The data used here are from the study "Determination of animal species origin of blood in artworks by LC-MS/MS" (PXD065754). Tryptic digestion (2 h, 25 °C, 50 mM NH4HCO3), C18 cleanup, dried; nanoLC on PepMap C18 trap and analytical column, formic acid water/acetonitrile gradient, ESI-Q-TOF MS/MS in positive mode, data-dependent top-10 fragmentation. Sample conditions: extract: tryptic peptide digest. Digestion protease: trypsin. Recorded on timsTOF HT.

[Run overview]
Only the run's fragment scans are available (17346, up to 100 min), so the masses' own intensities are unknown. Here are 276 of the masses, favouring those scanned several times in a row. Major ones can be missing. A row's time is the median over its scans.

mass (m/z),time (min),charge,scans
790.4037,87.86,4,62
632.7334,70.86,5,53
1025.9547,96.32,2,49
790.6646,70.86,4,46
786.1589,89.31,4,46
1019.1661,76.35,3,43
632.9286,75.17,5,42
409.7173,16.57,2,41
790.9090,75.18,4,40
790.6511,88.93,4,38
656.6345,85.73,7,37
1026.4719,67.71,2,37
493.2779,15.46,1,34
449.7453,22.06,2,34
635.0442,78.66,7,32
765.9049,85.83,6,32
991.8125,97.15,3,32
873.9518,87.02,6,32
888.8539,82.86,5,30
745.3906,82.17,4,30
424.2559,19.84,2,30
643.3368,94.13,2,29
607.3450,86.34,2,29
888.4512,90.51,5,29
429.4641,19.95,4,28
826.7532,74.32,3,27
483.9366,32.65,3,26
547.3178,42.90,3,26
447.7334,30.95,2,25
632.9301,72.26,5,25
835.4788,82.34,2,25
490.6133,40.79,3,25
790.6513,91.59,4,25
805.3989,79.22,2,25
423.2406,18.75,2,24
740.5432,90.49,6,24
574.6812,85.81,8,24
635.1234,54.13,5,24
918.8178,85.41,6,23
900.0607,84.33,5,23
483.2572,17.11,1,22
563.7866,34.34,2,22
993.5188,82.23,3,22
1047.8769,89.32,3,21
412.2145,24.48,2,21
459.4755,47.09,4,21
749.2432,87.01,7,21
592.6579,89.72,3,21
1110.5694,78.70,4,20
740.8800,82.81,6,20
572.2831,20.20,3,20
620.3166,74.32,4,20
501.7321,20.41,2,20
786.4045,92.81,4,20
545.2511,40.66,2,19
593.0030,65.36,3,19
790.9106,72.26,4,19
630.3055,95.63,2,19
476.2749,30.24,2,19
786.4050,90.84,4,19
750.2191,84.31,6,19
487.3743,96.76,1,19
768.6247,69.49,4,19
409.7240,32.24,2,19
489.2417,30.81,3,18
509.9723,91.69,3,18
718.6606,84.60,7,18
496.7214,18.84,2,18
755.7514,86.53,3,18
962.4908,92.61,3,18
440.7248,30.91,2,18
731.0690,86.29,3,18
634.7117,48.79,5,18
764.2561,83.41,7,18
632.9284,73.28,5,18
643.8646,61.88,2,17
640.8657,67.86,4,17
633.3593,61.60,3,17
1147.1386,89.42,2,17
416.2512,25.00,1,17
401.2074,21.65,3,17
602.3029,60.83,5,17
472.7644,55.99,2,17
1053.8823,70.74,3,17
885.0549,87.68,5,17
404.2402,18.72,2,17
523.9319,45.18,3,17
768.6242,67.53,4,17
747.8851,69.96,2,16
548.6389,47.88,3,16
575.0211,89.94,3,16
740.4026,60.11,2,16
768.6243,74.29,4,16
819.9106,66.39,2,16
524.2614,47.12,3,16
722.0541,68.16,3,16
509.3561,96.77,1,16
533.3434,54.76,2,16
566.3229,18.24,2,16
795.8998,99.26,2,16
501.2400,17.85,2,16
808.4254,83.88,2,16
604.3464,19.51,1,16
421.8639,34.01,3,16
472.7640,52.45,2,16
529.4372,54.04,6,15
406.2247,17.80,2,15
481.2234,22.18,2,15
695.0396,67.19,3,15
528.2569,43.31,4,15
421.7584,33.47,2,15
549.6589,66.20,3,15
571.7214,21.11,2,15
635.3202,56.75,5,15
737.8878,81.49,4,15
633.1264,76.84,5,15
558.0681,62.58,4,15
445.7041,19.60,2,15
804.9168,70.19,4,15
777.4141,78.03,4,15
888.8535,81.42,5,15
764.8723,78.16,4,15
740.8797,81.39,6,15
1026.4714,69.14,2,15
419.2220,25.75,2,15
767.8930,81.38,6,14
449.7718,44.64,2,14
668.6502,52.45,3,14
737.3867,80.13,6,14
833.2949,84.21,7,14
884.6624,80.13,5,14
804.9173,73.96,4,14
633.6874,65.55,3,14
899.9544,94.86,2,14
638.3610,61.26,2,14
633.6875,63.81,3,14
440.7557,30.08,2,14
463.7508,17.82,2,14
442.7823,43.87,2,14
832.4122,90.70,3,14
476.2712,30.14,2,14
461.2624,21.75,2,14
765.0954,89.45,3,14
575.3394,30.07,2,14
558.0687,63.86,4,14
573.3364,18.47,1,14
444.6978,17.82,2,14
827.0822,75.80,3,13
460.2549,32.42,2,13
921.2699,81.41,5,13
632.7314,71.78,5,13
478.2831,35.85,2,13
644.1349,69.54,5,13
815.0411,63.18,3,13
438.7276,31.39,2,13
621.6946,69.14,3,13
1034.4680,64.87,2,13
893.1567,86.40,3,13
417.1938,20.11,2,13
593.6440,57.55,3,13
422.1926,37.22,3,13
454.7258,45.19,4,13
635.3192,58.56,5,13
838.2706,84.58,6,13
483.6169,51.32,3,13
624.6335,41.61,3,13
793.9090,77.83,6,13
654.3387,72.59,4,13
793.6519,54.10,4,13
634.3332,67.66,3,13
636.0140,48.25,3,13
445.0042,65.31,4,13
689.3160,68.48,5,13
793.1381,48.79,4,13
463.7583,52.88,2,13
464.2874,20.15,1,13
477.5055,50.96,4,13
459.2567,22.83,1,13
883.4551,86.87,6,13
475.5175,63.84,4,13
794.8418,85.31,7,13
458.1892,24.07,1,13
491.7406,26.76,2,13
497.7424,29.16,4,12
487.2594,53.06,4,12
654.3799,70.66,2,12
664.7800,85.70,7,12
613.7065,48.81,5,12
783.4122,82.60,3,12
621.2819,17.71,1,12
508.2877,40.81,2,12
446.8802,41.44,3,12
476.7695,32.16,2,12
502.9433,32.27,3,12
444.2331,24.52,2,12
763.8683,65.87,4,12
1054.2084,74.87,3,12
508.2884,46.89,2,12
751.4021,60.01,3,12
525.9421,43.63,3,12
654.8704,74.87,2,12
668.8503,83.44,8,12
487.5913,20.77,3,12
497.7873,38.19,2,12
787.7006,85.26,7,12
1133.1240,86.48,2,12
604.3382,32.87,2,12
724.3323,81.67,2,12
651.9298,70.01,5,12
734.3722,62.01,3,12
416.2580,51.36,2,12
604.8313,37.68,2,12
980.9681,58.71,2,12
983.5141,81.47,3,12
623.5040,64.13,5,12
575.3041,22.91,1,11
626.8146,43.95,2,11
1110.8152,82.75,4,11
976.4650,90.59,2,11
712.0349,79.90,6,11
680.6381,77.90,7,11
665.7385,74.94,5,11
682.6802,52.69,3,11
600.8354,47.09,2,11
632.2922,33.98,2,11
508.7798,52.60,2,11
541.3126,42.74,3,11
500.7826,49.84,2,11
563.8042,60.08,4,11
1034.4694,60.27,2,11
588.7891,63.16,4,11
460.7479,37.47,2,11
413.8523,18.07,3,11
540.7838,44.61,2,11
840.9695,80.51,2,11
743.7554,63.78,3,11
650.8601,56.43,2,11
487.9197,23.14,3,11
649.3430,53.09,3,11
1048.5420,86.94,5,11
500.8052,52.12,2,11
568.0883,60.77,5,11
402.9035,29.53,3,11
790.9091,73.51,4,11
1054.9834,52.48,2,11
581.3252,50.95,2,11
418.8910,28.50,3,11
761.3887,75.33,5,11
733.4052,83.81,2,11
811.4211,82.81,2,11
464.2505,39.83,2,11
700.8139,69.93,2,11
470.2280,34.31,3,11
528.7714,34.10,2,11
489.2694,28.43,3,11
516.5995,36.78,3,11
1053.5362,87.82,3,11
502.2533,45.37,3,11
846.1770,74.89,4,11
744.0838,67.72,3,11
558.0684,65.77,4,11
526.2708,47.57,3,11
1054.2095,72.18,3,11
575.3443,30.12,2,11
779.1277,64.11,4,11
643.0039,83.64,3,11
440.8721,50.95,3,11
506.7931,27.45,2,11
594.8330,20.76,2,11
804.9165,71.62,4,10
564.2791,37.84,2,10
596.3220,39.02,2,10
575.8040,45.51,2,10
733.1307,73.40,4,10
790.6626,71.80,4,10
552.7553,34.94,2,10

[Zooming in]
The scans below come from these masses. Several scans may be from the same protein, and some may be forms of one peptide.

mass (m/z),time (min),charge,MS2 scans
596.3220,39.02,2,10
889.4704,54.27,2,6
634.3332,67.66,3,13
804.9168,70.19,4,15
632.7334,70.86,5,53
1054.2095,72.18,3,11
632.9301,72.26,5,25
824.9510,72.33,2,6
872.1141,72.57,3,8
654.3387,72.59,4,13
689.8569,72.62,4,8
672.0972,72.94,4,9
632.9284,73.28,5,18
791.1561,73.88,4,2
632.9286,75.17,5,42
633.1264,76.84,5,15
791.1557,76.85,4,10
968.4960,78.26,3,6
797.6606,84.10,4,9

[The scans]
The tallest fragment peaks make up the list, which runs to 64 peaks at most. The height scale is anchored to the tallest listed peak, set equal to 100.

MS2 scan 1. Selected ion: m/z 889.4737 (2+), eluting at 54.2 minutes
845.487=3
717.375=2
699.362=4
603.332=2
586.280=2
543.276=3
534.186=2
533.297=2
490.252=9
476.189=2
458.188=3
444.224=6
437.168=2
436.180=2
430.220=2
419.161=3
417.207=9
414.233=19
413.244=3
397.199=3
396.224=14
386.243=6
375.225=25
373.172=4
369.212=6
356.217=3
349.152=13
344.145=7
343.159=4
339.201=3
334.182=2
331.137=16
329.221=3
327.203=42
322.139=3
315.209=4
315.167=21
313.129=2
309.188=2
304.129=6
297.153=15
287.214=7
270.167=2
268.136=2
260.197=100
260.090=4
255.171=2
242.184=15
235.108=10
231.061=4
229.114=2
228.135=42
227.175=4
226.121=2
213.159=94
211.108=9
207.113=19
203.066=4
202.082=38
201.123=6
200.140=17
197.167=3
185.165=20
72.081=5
Assignment: VLNSFSDGLKNIDDLK
Match confidence: 0.99
Not ruled out: none close
Peak labels: 260.197 is y2 | 213.159 is b2 | 228.135 is LN internal | 327.203 is b3 | 202.082 is NS internal | 375.225 is y3 | 315.167 is LNS internal | 185.165 is a2 | 414.233 is b4 | 207.113 is SF-CO internal | 200.140 is LN-CO internal | 242.184 is y2-H2O | 297.153 is LNS-H2O internal | 396.224 is b4-H2O | 349.152 is NSF internal | 235.108 is SF internal | 490.252 is y4 | 344.145 is IDD internal | 386.243 is a4 | 304.129 is SFS-H2O internal | 72.081 is immonium V | 203.066 is SD internal | 260.090 is SDG internal | 373.172 is SDGL internal | 231.061 is DD internal | 343.159 is NID internal | 699.362 is y6-H2O | 322.139 is SFS internal | 458.188 is NIDD internal | 845.487 is y7 | 309.188 is b3-H2O | 603.332 is y5 | 717.375 is y6 | 437.168 is SFSD internal | 436.180 is NSFS internal

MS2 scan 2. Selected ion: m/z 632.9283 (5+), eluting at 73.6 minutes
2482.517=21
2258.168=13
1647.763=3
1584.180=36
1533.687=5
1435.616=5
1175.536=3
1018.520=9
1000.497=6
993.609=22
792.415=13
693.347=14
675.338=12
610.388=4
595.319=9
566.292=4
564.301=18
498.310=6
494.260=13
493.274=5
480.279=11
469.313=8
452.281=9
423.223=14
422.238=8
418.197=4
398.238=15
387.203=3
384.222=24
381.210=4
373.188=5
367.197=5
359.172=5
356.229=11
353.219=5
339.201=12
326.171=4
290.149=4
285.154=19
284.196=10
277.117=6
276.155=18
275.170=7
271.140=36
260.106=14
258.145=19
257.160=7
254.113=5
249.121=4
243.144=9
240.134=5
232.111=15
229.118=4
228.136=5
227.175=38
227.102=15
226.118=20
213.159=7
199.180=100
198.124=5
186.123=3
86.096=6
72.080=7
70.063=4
Assignment: LLGNVLVC[+57.0215]VLAHHFGHDFNPQVQ[+0.9840]AAFQK
Match confidence: 0.90
Not ruled out: none close
Peak labels: 199.180 is a2 | 227.175 is b2 | 271.140 is GNV internal | 384.222 is LGNV internal | 285.154 is LGN internal | 258.145 is y2-NH3 | 398.238 is b4 | 693.347 is y6 | 792.415 is y7 | 480.279 is b5-NH3 | 284.196 is b3 | 422.238 is y3 | 72.080 is immonium V | 275.170 is y2 | 257.160 is y2-H2O | 86.096 is immonium L/I | 1000.497 is y9-NH3 | 493.274 is y4 | 373.188 is LVC[+57.0215] internal | 359.172 is VC[+57.0215]V internal | 566.292 is y10++ | 70.063 is immonium P | 381.210 is b4-NH3 | 610.388 is b6 | 290.149 is AAF internal

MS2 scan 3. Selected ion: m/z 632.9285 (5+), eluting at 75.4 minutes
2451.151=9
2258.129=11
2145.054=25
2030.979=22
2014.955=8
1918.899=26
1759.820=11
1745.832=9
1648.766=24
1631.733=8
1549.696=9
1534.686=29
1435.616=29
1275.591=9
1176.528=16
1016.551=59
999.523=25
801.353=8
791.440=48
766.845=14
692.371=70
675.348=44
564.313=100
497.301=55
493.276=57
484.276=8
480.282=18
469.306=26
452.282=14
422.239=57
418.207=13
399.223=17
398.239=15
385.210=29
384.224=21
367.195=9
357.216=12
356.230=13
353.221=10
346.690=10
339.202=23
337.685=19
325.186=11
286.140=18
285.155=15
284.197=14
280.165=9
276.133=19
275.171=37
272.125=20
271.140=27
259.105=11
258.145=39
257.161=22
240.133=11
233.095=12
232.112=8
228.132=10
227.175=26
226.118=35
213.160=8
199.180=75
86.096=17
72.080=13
Assignment: LLGNVLVC[+57.0215]VLAHHFGHDFN[+0.9840]PQVQAAFQK
Match confidence: 0.40
Not ruled out: LLGNVLVC[+57.0215]VLAHHFGHDFNPQVQAAFQK with an M+1 precursor, probability 0.35
Peak labels for the leading candidate: 564.313 is y5 | 199.180 is a2 | 692.371 is y6 | 1016.551 is y9 | 493.276 is y4 | 422.239 is y3 | 791.440 is y7 | 675.348 is y6-NH3 | 258.145 is y2-NH3 | 275.171 is y2 | 226.118 is PQ internal | 271.140 is GNV internal | 227.175 is b2 | 999.523 is y9-NH3 | 2145.054 is b19 | 257.161 is y2-H2O | 384.224 is LGNV internal | 276.133 is FQ internal | 480.282 is b5-NH3 | 86.096 is immonium L/I | 398.239 is b4 | 285.155 is LGN internal | 284.197 is b3 | 72.080 is immonium V | 418.207 is QAAF internal | 325.186 is PQV internal | 228.132 is QV internal | 346.690 is y6++ | 213.160 is VL internal

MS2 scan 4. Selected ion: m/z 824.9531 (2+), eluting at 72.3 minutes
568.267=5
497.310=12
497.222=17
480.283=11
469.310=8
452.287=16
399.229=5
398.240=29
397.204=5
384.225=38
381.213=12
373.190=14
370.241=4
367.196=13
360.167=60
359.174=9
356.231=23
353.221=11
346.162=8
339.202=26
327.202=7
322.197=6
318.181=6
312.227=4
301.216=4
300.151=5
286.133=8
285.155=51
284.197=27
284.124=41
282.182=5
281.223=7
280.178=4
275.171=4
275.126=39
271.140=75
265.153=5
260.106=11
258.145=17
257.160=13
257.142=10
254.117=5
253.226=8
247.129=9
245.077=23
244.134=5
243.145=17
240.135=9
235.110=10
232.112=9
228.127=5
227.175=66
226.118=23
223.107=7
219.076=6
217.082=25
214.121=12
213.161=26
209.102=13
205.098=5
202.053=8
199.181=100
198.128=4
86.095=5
Compared with scan 2, the neutral mass is about 1511.71 Da lighter. Recurring here: that scan's b2, b3 and b4.
Assignment: LLGNVLVC[+57.0215]VLAHHFG
Match confidence: 0.99
Not ruled out: none close
Peak labels: 199.181 is a2 | 271.140 is GNV internal | 227.175 is b2 | 360.167 is y3 | 285.155 is LGN internal | 384.225 is LGNV internal | 398.240 is b4 | 284.197 is b3 | 497.222 is y4 | 373.190 is LVC[+57.0215] internal | 497.310 is b5 | 381.213 is b4-NH3 | 480.283 is b5-NH3 | 359.174 is VC[+57.0215]V internal | 469.310 is a5 | 346.162 is AHH internal | 327.202 is NVL internal | 223.107 is y2 | 205.098 is y2-H2O | 568.267 is y5 | 86.095 is immonium L/I | 312.227 is VLV internal

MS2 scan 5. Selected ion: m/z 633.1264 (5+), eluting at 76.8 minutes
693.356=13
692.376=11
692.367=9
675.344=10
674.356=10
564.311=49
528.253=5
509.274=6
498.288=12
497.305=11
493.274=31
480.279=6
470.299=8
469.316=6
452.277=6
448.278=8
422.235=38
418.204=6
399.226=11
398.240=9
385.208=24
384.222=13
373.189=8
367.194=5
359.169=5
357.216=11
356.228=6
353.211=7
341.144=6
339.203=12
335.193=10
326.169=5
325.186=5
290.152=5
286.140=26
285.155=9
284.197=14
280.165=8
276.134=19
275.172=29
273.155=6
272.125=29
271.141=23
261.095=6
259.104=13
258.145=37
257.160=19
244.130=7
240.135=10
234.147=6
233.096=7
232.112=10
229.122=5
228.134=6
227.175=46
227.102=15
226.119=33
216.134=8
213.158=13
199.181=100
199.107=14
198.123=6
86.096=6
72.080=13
Assignment: LLGNVLVC[+57.0215]VLAHHFGHDFNPQVQ[+0.9840]AAFQK with an M+1 precursor
Match confidence: 0.25
Not ruled out: LLGN[+0.9840]VLVC[+57.0215]VLAHHFGHDFNPQVQAAFQK with an M+1 precursor, probability 0.15; LLGNVLVC[+57.0215]VLAHHFGHDFN[+0.9840]PQVQ[+0.9840]AAFQK, probability 0.15; LLGNVLVC[+57.0215]VLAHHFGHDFN[+0.9840]PQ[+0.9840]VQAAFQK, probability 0.10
Peak labels for the leading candidate: 199.181 is a2 | 564.311 is y5 | 227.175 is b2 | 422.235 is y3 | 258.145 is y2-NH3 | 226.119 is PQ internal | 493.274 is y4 | 275.172 is y2 | 272.125 is Q[+0.9840]AA internal | 271.141 is GNV internal | 276.134 is FQ internal | 257.160 is y2-H2O | 284.197 is b3 | 72.080 is immonium V | 693.356 is y6 | 213.158 is VL internal | 384.222 is LGNV internal | 497.305 is b5 | 398.240 is b4 | 285.155 is LGN internal | 373.189 is LVC[+57.0215] internal | 86.096 is immonium L/I | 469.316 is a5 | 228.134 is QV internal | 480.279 is b5-NH3 | 509.274 is y9++ | 198.123 is PQ-CO internal | 359.169 is FNP internal | 290.152 is AAF internal | 325.186 is PQV internal

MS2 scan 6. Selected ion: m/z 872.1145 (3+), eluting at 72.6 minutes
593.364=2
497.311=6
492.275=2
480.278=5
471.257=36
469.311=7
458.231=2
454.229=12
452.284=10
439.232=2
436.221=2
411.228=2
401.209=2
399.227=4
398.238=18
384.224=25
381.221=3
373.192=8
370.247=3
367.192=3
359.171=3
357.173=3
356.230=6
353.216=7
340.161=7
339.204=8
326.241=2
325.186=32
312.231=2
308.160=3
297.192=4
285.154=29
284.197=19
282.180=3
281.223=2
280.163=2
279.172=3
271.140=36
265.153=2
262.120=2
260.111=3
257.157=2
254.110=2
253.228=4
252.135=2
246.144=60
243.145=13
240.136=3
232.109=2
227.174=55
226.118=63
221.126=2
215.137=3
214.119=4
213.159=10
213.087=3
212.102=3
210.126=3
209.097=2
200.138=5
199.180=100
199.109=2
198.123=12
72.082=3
Relative to scan 4, the neutral mass is about 965.43 Da heavier. The peaks in common include scan 4's b2, b3, b4 and b5.
Assignment: LLGNVLVC[+57.0215]VLAHHFGHDFNPQVQ
Match confidence: 0.65
Not ruled out: none close
Peak labels: 199.180 is a2 | 226.118 is PQ internal | 246.144 is y2 | 227.174 is b2 | 271.140 is GNV internal | 471.257 is y4 | 325.186 is PQV internal | 285.154 is LGN internal | 384.224 is LGNV internal | 284.197 is b3 | 398.238 is b4 | 454.229 is y4-NH3 | 198.123 is PQ-CO internal | 213.159 is VL internal | 373.192 is LVC[+57.0215] internal | 469.311 is a5 | 340.161 is NPQ internal | 497.311 is b5 | 480.278 is b5-NH3 | 214.119 is NV internal | 212.102 is NP internal | 370.247 is a4 | 359.171 is VC[+57.0215]V internal | 72.082 is immonium V | 357.173 is y3-NH3 | 593.364 is b6-NH3 | 262.120 is FN internal | 439.232 is NPQV internal

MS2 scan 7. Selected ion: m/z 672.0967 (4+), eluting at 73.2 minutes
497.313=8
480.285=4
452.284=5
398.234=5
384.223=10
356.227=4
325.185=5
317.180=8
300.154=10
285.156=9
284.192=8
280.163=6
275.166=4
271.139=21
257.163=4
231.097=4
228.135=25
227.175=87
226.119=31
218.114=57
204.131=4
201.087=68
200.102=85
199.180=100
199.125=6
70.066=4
Compared with scan 4, the neutral mass is about 1036.47 Da heavier. Recurring here: scan 4's b2, b3, b4 and b5.
Assignment: LLGNVLVC[+57.0215]VLAHHFGHDFNPQVQA
Match confidence: 0.90
Not ruled out: none close
Peak labels: 199.180 is a2 | 227.175 is b2 | 200.102 is y2-H2O | 201.087 is y2-NH3 | 218.114 is y2 | 226.119 is PQ internal | 228.135 is QV internal | 271.139 is GNV internal | 384.223 is LGNV internal | 300.154 is y3-NH3 | 285.156 is LGN internal | 284.192 is b3 | 497.313 is b5 | 317.180 is y3 | 398.234 is b4 | 325.185 is PQV internal | 480.285 is b5-NH3 | 70.066 is immonium P

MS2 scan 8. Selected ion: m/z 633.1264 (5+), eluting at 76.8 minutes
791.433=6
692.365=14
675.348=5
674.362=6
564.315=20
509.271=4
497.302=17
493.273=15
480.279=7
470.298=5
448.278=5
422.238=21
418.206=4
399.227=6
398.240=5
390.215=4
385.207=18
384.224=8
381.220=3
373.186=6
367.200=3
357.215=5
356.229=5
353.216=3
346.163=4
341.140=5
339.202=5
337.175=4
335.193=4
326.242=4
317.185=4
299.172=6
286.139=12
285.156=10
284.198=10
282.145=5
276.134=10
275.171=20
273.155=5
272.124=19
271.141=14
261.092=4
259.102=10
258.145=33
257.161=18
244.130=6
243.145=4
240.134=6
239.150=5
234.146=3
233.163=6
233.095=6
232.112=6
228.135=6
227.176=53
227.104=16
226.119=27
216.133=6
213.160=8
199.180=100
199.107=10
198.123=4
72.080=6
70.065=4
Assignment: LLGNVLVC[+57.0215]VLAHHFGHDFNPQ[+0.9840]VQAAFQK with an M+1 precursor
Match confidence: 0.45
Not ruled out: LLGNVLVC[+57.0215]VLAHHFGHDFN[+0.9840]PQ[+0.9840]VQAAFQK, probability 0.20; LLGNVLVC[+57.0215]VLAHHFGHDFN[+0.9840]PQVQAAFQK with an M+1 precursor, probability 0.15
Deamidation and a 13C precursor both add about 1 Da.
Peak labels for the leading candidate: 199.180 is a2 | 227.176 is b2 | 258.145 is y2-NH3 | 422.238 is y3 | 564.315 is y5 | 275.171 is y2 | 257.161 is y2-H2O | 497.302 is b5 | 227.104 is PQ[+0.9840] internal | 493.273 is y4 | 271.141 is GNV internal | 692.365 is y6 | 276.134 is FQ internal | 285.156 is LGN internal | 199.107 is PQ[+0.9840]-CO internal | 284.198 is b3 | 213.160 is VL internal | 384.224 is LGNV internal | 480.279 is b5-NH3 | 299.172 is VQA internal | 72.080 is immonium V | 228.135 is VQ internal | 791.433 is y7 | 398.240 is b4 | 675.348 is y6-NH3 | 418.206 is QAAF internal | 509.271 is y9++ | 346.163 is AHH internal | 70.065 is immonium P | 381.220 is b4-NH3

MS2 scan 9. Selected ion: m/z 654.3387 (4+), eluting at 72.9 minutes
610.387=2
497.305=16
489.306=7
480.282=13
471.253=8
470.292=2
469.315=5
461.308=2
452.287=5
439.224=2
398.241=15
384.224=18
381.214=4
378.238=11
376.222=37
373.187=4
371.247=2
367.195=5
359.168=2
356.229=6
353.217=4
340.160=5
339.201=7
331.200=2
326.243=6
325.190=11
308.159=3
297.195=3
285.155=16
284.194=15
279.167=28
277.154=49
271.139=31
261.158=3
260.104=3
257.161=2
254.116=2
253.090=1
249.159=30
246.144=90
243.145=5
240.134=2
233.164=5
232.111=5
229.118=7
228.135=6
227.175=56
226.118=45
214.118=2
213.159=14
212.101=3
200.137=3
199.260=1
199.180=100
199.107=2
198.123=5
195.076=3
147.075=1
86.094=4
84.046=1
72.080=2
Relative to scan 7, this peptide measures about 71.03 Da lighter. Shared peaks include scan 7's b2, b3, b4 and b5. Shifted by that mass: scan 7's y3 to 246.144 (y2 here).
Assignment: LLGNVLVC[+57.0215]VLAHHFGHDFNPQVQ
Match confidence: 0.90
Not ruled out: none close
Peak labels: 199.180 is a2 | 246.144 is y2 | 227.175 is b2 | 226.118 is PQ internal | 271.139 is GNV internal | 384.224 is LGNV internal | 497.305 is b5 | 285.155 is LGN internal | 398.241 is b4 | 284.194 is b3 | 213.159 is VL internal | 480.282 is b5-NH3 | 471.253 is y4 | 229.118 is y2-NH3 | 340.160 is NPQ internal | 198.123 is PQ-CO internal | 232.111 is VC[+57.0215]-CO internal | 86.094 is immonium L/I | 373.187 is LVC[+57.0215] internal | 381.214 is b4-NH3 | 212.101 is NP internal | 260.104 is VC[+57.0215] internal | 359.168 is FNP internal | 214.118 is NV internal | 72.080 is immonium V | 439.224 is NPQV internal | 610.387 is b6 | 253.090 is HD internal | 147.075 is y1

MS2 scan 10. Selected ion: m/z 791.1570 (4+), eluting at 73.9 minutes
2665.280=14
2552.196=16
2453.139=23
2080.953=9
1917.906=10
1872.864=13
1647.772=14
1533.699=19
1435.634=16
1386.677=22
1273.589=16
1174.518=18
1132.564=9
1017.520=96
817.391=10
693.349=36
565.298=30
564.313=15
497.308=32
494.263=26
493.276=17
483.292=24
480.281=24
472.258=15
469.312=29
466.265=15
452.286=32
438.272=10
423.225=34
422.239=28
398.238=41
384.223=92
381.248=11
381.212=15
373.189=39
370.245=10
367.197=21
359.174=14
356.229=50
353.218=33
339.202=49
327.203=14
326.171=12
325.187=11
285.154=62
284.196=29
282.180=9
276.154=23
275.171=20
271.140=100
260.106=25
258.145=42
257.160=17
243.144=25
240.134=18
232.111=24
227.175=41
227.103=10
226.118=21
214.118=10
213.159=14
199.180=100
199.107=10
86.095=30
Relative to scan 2, this peptide measures about 0.99 Da heavier. Recurring here: that scan's b2, b3, b4, y2, y3, y4 and y6.
Assignment: LLGNVLVC[+57.0215]VLAHHFGHDFN[+0.9840]PQVQ[+0.9840]AAFQK
Match confidence: 0.95
Not ruled out: none close
Peak labels: 199.180 is a2 | 271.140 is GNV internal | 384.223 is LGNV internal | 285.154 is LGN internal | 258.145 is y2-NH3 | 227.175 is b2 | 398.238 is b4 | 373.189 is LVC[+57.0215] internal | 693.349 is y6 | 497.308 is b5 | 86.095 is immonium L/I | 284.196 is b3 | 469.312 is a5 | 422.239 is y3 | 480.281 is b5-NH3 | 2453.139 is y21 | 275.171 is y2 | 257.160 is y2-H2O | 493.276 is y4 | 2552.196 is y22 | 564.313 is y5 | 381.212 is b4-NH3 | 472.258 is VLVC[+57.0215] internal | 2665.280 is y23 | 359.174 is VC[+57.0215]V internal | 327.203 is NVL internal | 1872.864 is y16 | 325.187 is PQV internal | 370.245 is a4 | 1132.564 is y10 | 2080.953 is y18

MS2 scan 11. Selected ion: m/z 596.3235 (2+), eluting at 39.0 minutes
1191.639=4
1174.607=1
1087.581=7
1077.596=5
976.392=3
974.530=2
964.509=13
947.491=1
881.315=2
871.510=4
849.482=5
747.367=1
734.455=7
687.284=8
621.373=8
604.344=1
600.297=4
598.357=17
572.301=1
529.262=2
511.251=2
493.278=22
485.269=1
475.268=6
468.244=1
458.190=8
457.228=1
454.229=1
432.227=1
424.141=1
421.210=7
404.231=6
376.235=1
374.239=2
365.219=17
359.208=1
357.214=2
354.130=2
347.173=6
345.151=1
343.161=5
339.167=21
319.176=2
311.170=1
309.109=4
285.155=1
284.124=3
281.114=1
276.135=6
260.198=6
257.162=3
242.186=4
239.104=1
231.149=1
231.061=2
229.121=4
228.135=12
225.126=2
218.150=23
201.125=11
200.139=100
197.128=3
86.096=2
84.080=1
Assignment: NIDDLKGAFAK
Match confidence: 0.99
Not ruled out: none close
Peak labels: 200.139 is a2 | 218.150 is y2 | 493.278 is y5 | 365.219 is y3 | 964.509 is y9 | 228.135 is b2 | 201.125 is y2-NH3 | 458.190 is b4 | 621.373 is y6 | 734.455 is y7 | 276.135 is GAF internal | 404.231 is KGAF internal | 347.173 is GAFA internal | 1077.596 is y10 | 849.482 is y8 | 343.161 is b3 | 242.186 is LK internal | 1191.639 is prec | 257.162 is KGA internal | 231.061 is DD internal | 357.214 is DLK internal | 86.096 is immonium L/I | 84.080 is immonium K-NH3 | 604.344 is y6-NH3 | 457.228 is IDDL internal | 947.491 is y9-NH3

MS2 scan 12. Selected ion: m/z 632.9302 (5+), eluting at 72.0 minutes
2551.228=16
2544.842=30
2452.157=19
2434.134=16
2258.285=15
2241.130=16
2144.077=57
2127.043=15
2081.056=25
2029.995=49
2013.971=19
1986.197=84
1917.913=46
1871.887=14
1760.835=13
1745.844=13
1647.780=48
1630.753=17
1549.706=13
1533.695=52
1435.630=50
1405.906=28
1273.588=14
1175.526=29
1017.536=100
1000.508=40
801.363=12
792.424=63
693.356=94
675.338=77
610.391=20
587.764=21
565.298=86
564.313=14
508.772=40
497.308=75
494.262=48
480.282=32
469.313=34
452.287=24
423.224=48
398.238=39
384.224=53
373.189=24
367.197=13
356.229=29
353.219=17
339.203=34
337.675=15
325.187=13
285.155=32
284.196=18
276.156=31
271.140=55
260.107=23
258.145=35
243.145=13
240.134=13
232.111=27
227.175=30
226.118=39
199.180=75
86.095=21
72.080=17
The same precursor as scan 2, but 2 min earlier. A modification may sit on another residue here, which would move the fragments between the two sites. Recurring here: scan 2's b2, b3, b4, b6, y6 and y7.
Assignment: LLGNVLVC[+57.0215]VLAHHFGHDFNPQVQAAFQ[+0.9840]K
Match confidence: 0.99
Not ruled out: none close
Peak labels: 1017.536 is y9 | 693.356 is y6 | 565.298 is y5 | 497.308 is b5 | 199.180 is a2 | 792.424 is y7 | 2144.077 is b19 | 271.140 is GNV internal | 384.224 is LGNV internal | 423.224 is y3 | 494.262 is y4 | 1000.508 is y9-NH3 | 226.118 is PQ internal | 398.238 is b4 | 258.145 is y2-H2O | 469.313 is a5 | 480.282 is b5-NH3 | 285.155 is LGN internal | 276.156 is y2 | 227.175 is b2 | 232.111 is VC[+57.0215]-CO internal | 373.189 is LVC[+57.0215] internal | 260.107 is VC[+57.0215] internal | 86.095 is immonium L/I | 610.391 is b6 | 2452.157 is y21 | 284.196 is b3 | 72.080 is immonium V | 2434.134 is y21-H2O | 2551.228 is y22 | 2241.130 is b20 | 2127.043 is b19-NH3 | 1871.887 is y16 | 325.187 is PQV internal

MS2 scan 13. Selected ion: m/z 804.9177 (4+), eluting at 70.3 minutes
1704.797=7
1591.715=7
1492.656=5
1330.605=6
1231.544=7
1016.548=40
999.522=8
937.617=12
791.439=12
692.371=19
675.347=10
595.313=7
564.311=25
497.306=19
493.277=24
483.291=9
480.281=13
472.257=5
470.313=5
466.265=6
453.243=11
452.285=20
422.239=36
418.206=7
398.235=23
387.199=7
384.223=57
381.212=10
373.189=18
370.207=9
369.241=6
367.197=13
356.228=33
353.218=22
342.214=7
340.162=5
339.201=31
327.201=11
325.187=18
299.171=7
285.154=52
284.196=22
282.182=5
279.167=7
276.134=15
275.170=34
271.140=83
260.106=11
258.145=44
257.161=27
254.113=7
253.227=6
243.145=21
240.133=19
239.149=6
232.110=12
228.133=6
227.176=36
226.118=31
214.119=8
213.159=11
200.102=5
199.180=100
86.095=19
Assignment: LLGNVLVC[+57.0215]VLAH[+57.0215]HFGHDFNPQVQAAFQK
Match confidence: 0.10
Not ruled out: LLGNVLVC[+57.0215]VLAHH[+57.0215]FGHDFNPQVQAAFQK, probability 0.10; LLGNVLVC[+57.0215]VLAHHFGH[+57.0215]DFNPQVQAAFQK, probability 0.10; LLGNVLVC[+57.0215]VLAHHFGHD[+57.0215]FNPQVQAAFQK, probability 0.10
The site of the modification is ambiguous.
Peak labels for the leading candidate: 199.180 is a2 | 271.140 is GNV internal | 384.223 is LGNV internal | 285.154 is LGN internal | 258.145 is y2-NH3 | 1016.548 is y9 | 227.176 is b2 | 422.239 is y3 | 275.170 is y2 | 226.118 is PQ internal | 257.161 is y2-H2O | 564.311 is y5 | 493.277 is y4 | 398.235 is b4 | 284.196 is b3 | 497.306 is b5 | 692.371 is y6 | 86.095 is immonium L/I | 325.187 is PQV internal | 373.189 is LVC[+57.0215] internal | 276.134 is FQ internal | 480.281 is b5-NH3 | 791.439 is y7 | 232.110 is VC[+57.0215]-CO internal | 260.106 is VC[+57.0215] internal | 453.243 is PQVQ internal | 327.201 is NVL internal | 213.159 is VL internal | 381.212 is b4-NH3 | 675.347 is y6-NH3 | 370.207 is VQAA internal | 999.522 is y9-NH3 | 214.119 is NV internal | 418.206 is QAAF internal | 299.171 is VQA internal | 228.133 is QV internal | 200.102 is QA internal | 472.257 is VLVC[+57.0215] internal | 340.162 is NPQ internal

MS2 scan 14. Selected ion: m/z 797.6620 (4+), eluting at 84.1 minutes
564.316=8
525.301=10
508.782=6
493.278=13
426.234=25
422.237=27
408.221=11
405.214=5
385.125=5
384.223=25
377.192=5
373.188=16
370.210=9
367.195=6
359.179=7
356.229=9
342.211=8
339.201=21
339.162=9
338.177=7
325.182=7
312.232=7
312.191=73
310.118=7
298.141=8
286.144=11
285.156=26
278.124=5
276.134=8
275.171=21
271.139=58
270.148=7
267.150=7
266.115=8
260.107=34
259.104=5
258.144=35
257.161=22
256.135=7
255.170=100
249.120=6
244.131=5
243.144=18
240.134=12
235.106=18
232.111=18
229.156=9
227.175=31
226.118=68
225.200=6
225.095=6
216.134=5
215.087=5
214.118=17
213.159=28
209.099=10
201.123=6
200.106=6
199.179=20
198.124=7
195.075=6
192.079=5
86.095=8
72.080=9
Assignment: [+27.9949]-LLGNVLVC[+57.0215]VLAHHFGHDFNPQVQAAFQK
Match confidence: 0.40
Not ruled out: none close
Peak labels: 255.170 is b2 | 312.191 is b3 | 271.139 is GNV internal | 258.144 is y2-NH3 | 227.175 is a2 | 422.237 is y3 | 285.156 is LGN internal | 384.223 is LGNV internal | 426.234 is b4 | 257.161 is y2-H2O | 275.171 is y2 | 373.188 is LVC[+57.0215] internal | 493.278 is y4 | 408.221 is b4-H2O | 525.301 is b5 | 72.080 is immonium V | 370.210 is VQAA internal | 564.316 is y5 | 86.095 is immonium L/I | 338.177 is y6-NH3++ | 508.782 is y9++ | 405.214 is y3-NH3

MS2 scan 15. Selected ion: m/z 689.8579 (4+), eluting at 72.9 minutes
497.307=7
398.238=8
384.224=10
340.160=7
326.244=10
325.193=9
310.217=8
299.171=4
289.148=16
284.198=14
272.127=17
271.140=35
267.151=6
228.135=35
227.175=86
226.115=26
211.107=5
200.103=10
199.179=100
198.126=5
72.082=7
Compared with scan 7, this peptide measures about 71.04 Da heavier. The peaks in common include scan 7's b2, b3, b4 and b5.
Assignment: LLGNVLVC[+57.0215]VLAHHFGHDFNPQVQAA
Match confidence: 0.60
Not ruled out: none close
Peak labels: 199.179 is a2 | 227.175 is b2 | 271.140 is y3-H2O | 228.135 is QV internal | 272.127 is y3-NH3 | 289.148 is y3 | 284.198 is b3 | 384.224 is LGNV internal | 200.103 is QA internal | 398.238 is b4 | 72.082 is immonium V | 497.307 is b5 | 340.160 is NPQ internal | 299.171 is VQA internal

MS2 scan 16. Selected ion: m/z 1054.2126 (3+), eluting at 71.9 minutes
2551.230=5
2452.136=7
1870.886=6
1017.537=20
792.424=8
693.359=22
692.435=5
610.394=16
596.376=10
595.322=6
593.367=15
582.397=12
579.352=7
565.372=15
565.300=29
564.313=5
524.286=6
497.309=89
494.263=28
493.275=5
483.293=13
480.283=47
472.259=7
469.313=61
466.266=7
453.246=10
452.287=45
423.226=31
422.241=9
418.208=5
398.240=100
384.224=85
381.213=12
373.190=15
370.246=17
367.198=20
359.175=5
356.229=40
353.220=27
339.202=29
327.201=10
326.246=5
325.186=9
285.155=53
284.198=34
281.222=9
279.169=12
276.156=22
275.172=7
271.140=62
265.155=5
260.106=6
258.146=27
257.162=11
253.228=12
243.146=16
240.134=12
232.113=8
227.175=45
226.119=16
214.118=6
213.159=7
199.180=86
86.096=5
Same neutral mass as scan 12, at another charge and at about the same time. The peaks in common include that scan's y2, y3, y4, y5, y6, y7, y9 and y22.
Assignment: LLGNVLVC[+57.0215]VLAHHFGHDFNPQVQAAFQ[+0.9840]K
Match confidence: 0.75
Not ruled out: LLGNVLVC[+57.0215]VLAHHFGHDFNPQVQ[+0.9840]AAFQK, probability 0.05
The site of the modification is ambiguous.
Peak labels for the leading candidate: 398.240 is b4 | 497.309 is b5 | 199.180 is a2 | 384.224 is LGNV internal | 271.140 is GNV internal | 469.313 is a5 | 285.155 is LGN internal | 480.283 is b5-NH3 | 227.175 is b2 | 284.198 is b3 | 423.226 is y3 | 565.300 is y5 | 494.263 is y4 | 258.146 is y2-H2O | 693.359 is y6 | 276.156 is y2 | 1017.537 is y9 | 370.246 is a4 | 610.394 is b6 | 226.119 is PQ internal | 373.190 is LVC[+57.0215] internal | 593.367 is b6-NH3 | 381.213 is b4-NH3 | 582.397 is a6 | 453.246 is PQVQ internal | 327.201 is NVL internal | 325.186 is PQV internal | 232.113 is VC[+57.0215]-CO internal | 792.424 is y7 | 213.159 is VL internal | 472.259 is VLVC[+57.0215] internal | 214.118 is NV internal | 260.106 is VC[+57.0215] internal | 595.322 is PQVQAA internal | 524.286 is PQVQA internal | 86.096 is immonium L/I | 2551.230 is y22 | 418.208 is QAAF internal | 359.175 is VC[+57.0215]V internal | 692.435 is b7-NH3

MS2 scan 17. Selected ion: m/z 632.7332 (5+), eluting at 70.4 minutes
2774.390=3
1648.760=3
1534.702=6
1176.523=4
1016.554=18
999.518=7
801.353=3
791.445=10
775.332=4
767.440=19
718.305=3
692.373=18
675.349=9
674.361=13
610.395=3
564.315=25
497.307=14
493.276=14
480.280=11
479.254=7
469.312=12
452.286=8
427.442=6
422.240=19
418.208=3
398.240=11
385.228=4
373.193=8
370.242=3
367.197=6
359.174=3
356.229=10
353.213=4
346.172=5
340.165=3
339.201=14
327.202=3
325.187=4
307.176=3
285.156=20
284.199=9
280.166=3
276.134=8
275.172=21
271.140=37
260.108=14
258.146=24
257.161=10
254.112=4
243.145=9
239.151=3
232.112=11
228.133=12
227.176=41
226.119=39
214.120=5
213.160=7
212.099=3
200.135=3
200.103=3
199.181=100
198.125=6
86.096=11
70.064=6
Against scan 2, this peptide measures about 0.98 Da lighter. Shared peaks include that scan's b2, b3, b4, b6, y2, y3 and y4. Moved by the same mass: that scan's y6 to 692.373, y7 to 791.445.
Assignment: LLGNVLVC[+57.0215]VLAHHFGHDFNPQVQAAFQK
Match confidence: 0.90
Not ruled out: none close
Peak labels: 199.181 is a2 | 227.176 is b2 | 226.119 is PQ internal | 271.140 is GNV internal | 564.315 is y5 | 258.146 is y2-NH3 | 275.172 is y2 | 285.156 is LGN internal | 422.240 is y3 | 692.373 is y6 | 1016.554 is y9 | 497.307 is b5 | 260.108 is VC[+57.0215] internal | 493.276 is y4 | 228.133 is QV internal | 469.312 is a5 | 86.096 is immonium L/I | 232.112 is VC[+57.0215]-CO internal | 398.240 is b4 | 480.280 is b5-NH3 | 257.161 is y2-H2O | 791.445 is y7 | 675.349 is y6-NH3 | 284.199 is b3 | 276.134 is FQ internal | 373.193 is LVC[+57.0215] internal | 213.160 is VL internal | 999.518 is y9-NH3 | 198.125 is PQ-CO internal | 70.064 is immonium P | 214.120 is NV internal | 325.187 is PQV internal | 610.395 is b6 | 200.103 is QA internal | 327.202 is NVL internal | 359.174 is VC[+57.0215]V internal | 340.165 is NPQ internal | 418.208 is QAAF internal

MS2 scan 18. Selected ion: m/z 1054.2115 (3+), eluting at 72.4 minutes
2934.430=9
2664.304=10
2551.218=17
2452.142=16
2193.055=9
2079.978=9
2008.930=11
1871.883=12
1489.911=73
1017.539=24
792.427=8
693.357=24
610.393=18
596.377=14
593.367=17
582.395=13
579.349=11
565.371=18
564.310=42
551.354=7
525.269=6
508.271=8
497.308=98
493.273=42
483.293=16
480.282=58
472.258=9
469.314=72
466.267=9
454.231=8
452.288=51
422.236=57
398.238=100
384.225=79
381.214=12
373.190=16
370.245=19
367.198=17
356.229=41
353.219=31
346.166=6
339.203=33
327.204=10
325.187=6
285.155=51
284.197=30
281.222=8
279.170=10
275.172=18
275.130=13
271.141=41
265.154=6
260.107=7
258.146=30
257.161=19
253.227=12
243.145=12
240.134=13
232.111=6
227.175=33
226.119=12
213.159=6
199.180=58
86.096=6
The same neutral mass as scan 12, at another charge and at about the same time. A modification may sit on another residue here, which would move the fragments between the two sites. The peaks in common include scan 12's b5, b6, y6, y7, y9, y16, y21 and y22.
Assignment: LLGNVLVC[+57.0215]VLAHHFGHDFNPQVQ[+0.9840]AAFQK
Match confidence: 0.99
Not ruled out: none close
Peak labels: 398.238 is b4 | 497.308 is b5 | 384.225 is LGNV internal | 469.314 is a5 | 199.180 is a2 | 480.282 is b5-NH3 | 422.236 is y3 | 285.155 is LGN internal | 564.310 is y5 | 493.273 is y4 | 271.141 is GNV internal | 227.175 is b2 | 258.146 is y2-NH3 | 284.197 is b3 | 693.357 is y6 | 1017.539 is y9 | 257.161 is y2-H2O | 370.245 is a4 | 610.393 is b6 | 275.172 is y2 | 2551.218 is y22 | 593.367 is b6-NH3 | 2452.142 is y21 | 373.190 is LVC[+57.0215] internal | 582.395 is a6 | 1871.883 is y16 | 226.119 is PQ internal | 381.214 is b4-NH3 | 2008.930 is y17 | 327.204 is NVL internal | 2664.304 is y23 | 2934.430 is y26 | 2079.978 is y18 | 2193.055 is y19 | 472.258 is VLVC[+57.0215] internal | 792.427 is y7 | 454.231 is PQVQ[+0.9840] internal | 260.107 is VC[+57.0215] internal | 213.159 is VL internal | 86.096 is immonium L/I | 325.187 is PQV internal | 232.111 is VC[+57.0215]-CO internal | 525.269 is PQVQ[+0.9840]A internal

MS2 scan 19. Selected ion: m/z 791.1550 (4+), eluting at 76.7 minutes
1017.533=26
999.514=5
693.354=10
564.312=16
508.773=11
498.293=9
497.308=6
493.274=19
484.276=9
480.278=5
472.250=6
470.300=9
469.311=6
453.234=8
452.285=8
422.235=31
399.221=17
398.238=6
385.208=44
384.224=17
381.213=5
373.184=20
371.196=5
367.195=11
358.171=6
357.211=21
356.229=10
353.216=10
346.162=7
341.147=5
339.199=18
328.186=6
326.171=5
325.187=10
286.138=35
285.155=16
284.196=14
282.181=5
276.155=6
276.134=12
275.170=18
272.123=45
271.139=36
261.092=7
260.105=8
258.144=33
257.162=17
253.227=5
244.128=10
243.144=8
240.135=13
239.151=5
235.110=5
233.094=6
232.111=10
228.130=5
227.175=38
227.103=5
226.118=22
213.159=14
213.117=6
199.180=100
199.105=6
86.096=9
Assignment: LLGN[+0.9840]VLVC[+57.0215]VLAHHFGHDFNPQVQ[+0.9840]AAFQK
Match confidence: 0.25
Not ruled out: LLGNVLVC[+57.0215]VLAHHFGHDFNPQVQ[+0.9840]AAFQK with an M+1 precursor, probability 0.25; LLGNVLVC[+57.0215]VLAHHFGHDFN[+0.9840]PQVQ[+0.9840]AAFQK, probability 0.25
Peak labels for the leading candidate: 199.180 is a2 | 272.123 is GN[+0.9840]V internal | 385.208 is LGN[+0.9840]V internal | 227.175 is b2 | 286.138 is LGN[+0.9840] internal | 258.144 is y2-NH3 | 422.235 is y3 | 1017.533 is y9 | 493.274 is y4 | 275.170 is y2 | 399.221 is b4 | 257.162 is y2-H2O | 564.312 is y5 | 284.196 is b3 | 693.354 is y6 | 325.187 is PQV internal | 86.096 is immonium L/I | 498.293 is b5 | 346.162 is AHH internal | 328.186 is N[+0.9840]VL internal | 480.278 is b5-H2O | 381.213 is b4-H2O

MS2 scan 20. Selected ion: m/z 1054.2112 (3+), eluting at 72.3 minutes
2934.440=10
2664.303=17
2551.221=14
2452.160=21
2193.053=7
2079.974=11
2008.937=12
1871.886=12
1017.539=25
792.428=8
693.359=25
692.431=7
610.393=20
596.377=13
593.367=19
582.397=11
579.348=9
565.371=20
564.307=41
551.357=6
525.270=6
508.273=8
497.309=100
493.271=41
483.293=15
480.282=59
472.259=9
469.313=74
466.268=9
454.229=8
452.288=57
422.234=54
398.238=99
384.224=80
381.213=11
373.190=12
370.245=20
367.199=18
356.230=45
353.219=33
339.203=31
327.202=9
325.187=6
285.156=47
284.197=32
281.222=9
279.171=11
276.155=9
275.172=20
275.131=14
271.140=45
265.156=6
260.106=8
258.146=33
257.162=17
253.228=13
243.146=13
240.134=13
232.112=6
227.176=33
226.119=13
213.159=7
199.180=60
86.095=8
Same precursor as scan 18 and at about the same time. The peaks in common include that scan's y16, y17, y18, y19, y21, y22, y23 and y26.
Assignment: LLGNVLVC[+57.0215]VLAHHFGHDFNPQVQ[+0.9840]AAFQK
Match confidence: 0.99
Not ruled out: none close
Peak labels: 497.309 is b5 | 398.238 is b4 | 384.224 is LGNV internal | 469.313 is a5 | 199.180 is a2 | 480.282 is b5-NH3 | 422.234 is y3 | 285.156 is LGN internal | 271.140 is GNV internal | 564.307 is y5 | 493.271 is y4 | 227.176 is b2 | 258.146 is y2-NH3 | 284.197 is b3 | 1017.539 is y9 | 693.359 is y6 | 2452.160 is y21 | 370.245 is a4 | 275.172 is y2 | 610.393 is b6 | 593.367 is b6-NH3 | 257.162 is y2-H2O | 2664.303 is y23 | 2551.221 is y22 | 226.119 is PQ internal | 1871.886 is y16 | 2008.937 is y17 | 373.190 is LVC[+57.0215] internal | 582.397 is a6 | 381.213 is b4-NH3 | 2079.974 is y18 | 2934.440 is y26 | 327.202 is NVL internal | 472.259 is VLVC[+57.0215] internal | 792.428 is y7 | 260.106 is VC[+57.0215] internal | 454.229 is PQVQ[+0.9840] internal | 86.095 is immonium L/I | 2193.053 is y19 | 213.159 is VL internal | 692.431 is b7-NH3 | 525.270 is PQVQ[+0.9840]A internal | 325.187 is PQV internal | 232.112 is VC[+57.0215]-CO internal

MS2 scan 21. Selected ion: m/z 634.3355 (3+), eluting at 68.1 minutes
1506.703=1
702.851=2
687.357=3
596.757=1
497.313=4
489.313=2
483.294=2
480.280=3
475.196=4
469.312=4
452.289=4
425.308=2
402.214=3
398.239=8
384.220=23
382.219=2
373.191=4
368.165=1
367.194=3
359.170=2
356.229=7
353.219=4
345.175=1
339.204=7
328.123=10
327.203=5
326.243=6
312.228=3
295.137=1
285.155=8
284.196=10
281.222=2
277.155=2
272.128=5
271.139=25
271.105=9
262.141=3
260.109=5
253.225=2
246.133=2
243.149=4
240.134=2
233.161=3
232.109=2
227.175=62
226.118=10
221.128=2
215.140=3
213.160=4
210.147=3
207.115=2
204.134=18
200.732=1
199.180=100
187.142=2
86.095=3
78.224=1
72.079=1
Compared with scan 4, this peptide measures about 252.09 Da heavier. The peaks in common include that scan's b2, b3, b4 and b5. Moved by the same mass: that scan's y2 to 475.196 (y4 here).
Assignment: LLGNVLVC[+57.0215]VLAHHFGHD
Match confidence: 0.75
Not ruled out: none close
Peak labels: 199.180 is a2 | 227.175 is b2 | 271.139 is GNV internal | 328.123 is y3 | 284.196 is b3 | 271.105 is y2 | 285.155 is LGN internal | 398.239 is b4 | 327.203 is NVL internal | 497.313 is b5 | 213.160 is VL internal | 373.191 is LVC[+57.0215] internal | 475.196 is y4 | 469.312 is a5 | 86.095 is immonium L/I | 480.280 is b5-NH3 | 312.228 is VLV internal | 702.851 is y12++ | 72.079 is immonium V

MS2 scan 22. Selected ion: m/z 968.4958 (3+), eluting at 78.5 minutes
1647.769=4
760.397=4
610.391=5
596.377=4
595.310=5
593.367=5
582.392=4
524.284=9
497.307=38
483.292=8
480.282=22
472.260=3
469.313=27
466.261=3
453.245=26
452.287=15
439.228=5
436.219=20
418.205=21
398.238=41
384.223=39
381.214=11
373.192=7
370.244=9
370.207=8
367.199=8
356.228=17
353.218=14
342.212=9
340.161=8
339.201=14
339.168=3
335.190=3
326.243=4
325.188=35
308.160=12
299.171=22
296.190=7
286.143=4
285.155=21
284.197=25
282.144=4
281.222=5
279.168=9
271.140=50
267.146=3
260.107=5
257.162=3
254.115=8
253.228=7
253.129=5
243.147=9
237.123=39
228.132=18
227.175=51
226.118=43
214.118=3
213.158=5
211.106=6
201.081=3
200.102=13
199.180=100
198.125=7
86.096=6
Relative to scan 7, this peptide measures about 218.11 Da heavier. The peaks in common include that scan's b2, b3, b4 and b5. Shifted by that mass: that scan's y2 to 436.219 (y4 here).
Assignment: LLGNVLVC[+57.0215]VLAHHFGHDFNPQVQAAF
Match confidence: 0.90
Not ruled out: none close
Peak labels: 199.180 is a2 | 227.175 is b2 | 271.140 is GNV internal | 398.238 is b4 | 384.223 is LGNV internal | 237.123 is y2 | 497.307 is b5 | 325.188 is PQV internal | 469.313 is a5 | 453.245 is PQVQ internal | 284.197 is b3 | 299.171 is VQA internal | 480.282 is b5-NH3 | 285.155 is LGN internal | 418.205 is y4-H2O | 436.219 is y4 | 308.160 is y3 | 381.214 is b4-NH3 | 370.244 is a4 | 524.284 is PQVQA internal | 340.161 is NPQ internal | 370.207 is VQAA internal | 373.192 is LVC[+57.0215] internal | 86.096 is immonium L/I | 439.228 is NPQV internal | 610.391 is b6 | 593.367 is b6-NH3 | 760.397 is y7 | 472.260 is VLVC[+57.0215] internal

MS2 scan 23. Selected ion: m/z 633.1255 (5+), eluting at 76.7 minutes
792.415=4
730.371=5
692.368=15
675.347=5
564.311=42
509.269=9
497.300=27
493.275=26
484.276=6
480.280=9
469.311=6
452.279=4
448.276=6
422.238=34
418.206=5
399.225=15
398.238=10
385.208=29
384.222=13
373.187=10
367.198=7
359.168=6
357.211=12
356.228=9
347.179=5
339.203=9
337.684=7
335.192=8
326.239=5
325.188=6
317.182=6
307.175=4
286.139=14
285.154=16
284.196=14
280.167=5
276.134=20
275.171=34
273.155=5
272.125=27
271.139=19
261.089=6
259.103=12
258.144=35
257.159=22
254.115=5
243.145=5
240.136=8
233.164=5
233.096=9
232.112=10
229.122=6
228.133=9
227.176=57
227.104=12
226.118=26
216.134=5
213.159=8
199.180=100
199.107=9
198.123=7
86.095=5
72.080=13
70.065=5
Assignment: LLGNVLVC[+57.0215]VLAHHFGHDFN[+0.9840]PQ[+0.9840]VQAAFQK
Match confidence: 0.30
Not ruled out: LLGNVLVC[+57.0215]VLAHHFGHDFNPQ[+0.9840]VQAAFQK with an M+1 precursor, probability 0.25; LLGNVLVC[+57.0215]VLAHHFGHDFN[+0.9840]PQVQAAFQK with an M+1 precursor, probability 0.10
Deamidation and a 13C precursor both add about 1 Da.
Peak labels for the leading candidate: 199.180 is a2 | 227.176 is b2 | 564.311 is y5 | 258.144 is y2-NH3 | 275.171 is y2 | 422.238 is y3 | 493.275 is y4 | 257.159 is y2-H2O | 276.134 is FQ internal | 271.139 is GNV internal | 285.154 is LGN internal | 692.368 is y6 | 284.196 is b3 | 384.222 is LGNV internal | 72.080 is immonium V | 227.104 is PQ[+0.9840] internal | 373.187 is LVC[+57.0215] internal | 398.238 is b4 | 199.107 is PQ[+0.9840]-CO internal | 480.280 is b5-NH3 | 228.133 is VQ internal | 509.269 is y9++ | 213.159 is VL internal | 86.095 is immonium L/I | 675.347 is y6-NH3 | 70.065 is immonium P | 418.206 is QAAF internal

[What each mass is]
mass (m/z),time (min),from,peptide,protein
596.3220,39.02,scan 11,NIDDLKGAFAK,HBB (or a close relative)
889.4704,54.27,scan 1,VLNSFSDGLKNIDDLK,HBB (or a close relative)
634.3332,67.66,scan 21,LLGNVLVC[+57.0215]VLAHHFGHD (uncertain),"HBB (or a close relative), if the peptide is right"
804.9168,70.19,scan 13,LLGNVLVC[+57.0215]VLAH[+57.0215]HFGHDFNPQVQAAFQK (only a guess),"HBB (or a close relative), if the peptide is right"
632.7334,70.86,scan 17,LLGNVLVC[+57.0215]VLAHHFGHDFNPQVQAAFQK,HBB (or a close relative)
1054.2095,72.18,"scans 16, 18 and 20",LLGNVLVC[+57.0215]VLAHHFGHDFNPQVQ[+0.9840]AAFQK,HBB (or a close relative)
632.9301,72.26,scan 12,LLGNVLVC[+57.0215]VLAHHFGHDFNPQVQAAFQ[+0.9840]K,HBB (or a close relative)
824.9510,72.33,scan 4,LLGNVLVC[+57.0215]VLAHHFG,HBB (or a close relative)
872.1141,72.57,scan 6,LLGNVLVC[+57.0215]VLAHHFGHDFNPQVQ (uncertain),"HBB (or a close relative), if the peptide is right"
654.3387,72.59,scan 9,LLGNVLVC[+57.0215]VLAHHFGHDFNPQVQ,HBB (or a close relative)
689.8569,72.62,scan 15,LLGNVLVC[+57.0215]VLAHHFGHDFNPQVQAA (uncertain),"HBB (or a close relative), if the peptide is right"
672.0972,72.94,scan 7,LLGNVLVC[+57.0215]VLAHHFGHDFNPQVQA,HBB (or a close relative)
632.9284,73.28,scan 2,LLGNVLVC[+57.0215]VLAHHFGHDFNPQVQ[+0.9840]AAFQK,HBB (or a close relative)
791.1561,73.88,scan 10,LLGNVLVC[+57.0215]VLAHHFGHDFN[+0.9840]PQVQ[+0.9840]AAFQK,HBB (or a close relative)
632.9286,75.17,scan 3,LLGNVLVC[+57.0215]VLAHHFGHDFN[+0.9840]PQVQAAFQK (only a guess),"HBB (or a close relative), if the peptide is right"
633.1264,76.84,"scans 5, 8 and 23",LLGNVLVC[+57.0215]VLAHHFGHDFNPQ[+0.9840]VQAAFQK with an M+1 precursor (only a guess),"HBB (or a close relative), if the peptide is right"
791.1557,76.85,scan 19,LLGN[+0.9840]VLVC[+57.0215]VLAHHFGHDFNPQVQ[+0.9840]AAFQK (only a guess),"HBB (or a close relative), if the peptide is right"
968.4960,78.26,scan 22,LLGNVLVC[+57.0215]VLAHHFGHDFNPQVQAAF,HBB (or a close relative)
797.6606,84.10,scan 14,[+27.9949]-LLGNVLVC[+57.0215]VLAHHFGHDFNPQVQAAFQK (only a guess),"HBB (or a close relative), if the peptide is right"

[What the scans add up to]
- Scans 1, 2, 4, 7, 9, 10, 11, 12, 16, 17, 18, 20 and 22: 7 peptides of Hemoglobin subunit beta-A/B (HBB, P07412). These scans cover residues 67-87 and 105-132 of its 146 residues. Scans 3, 5, 6, 8, 13, 14, 15, 19, 21 and 23 may belong here too.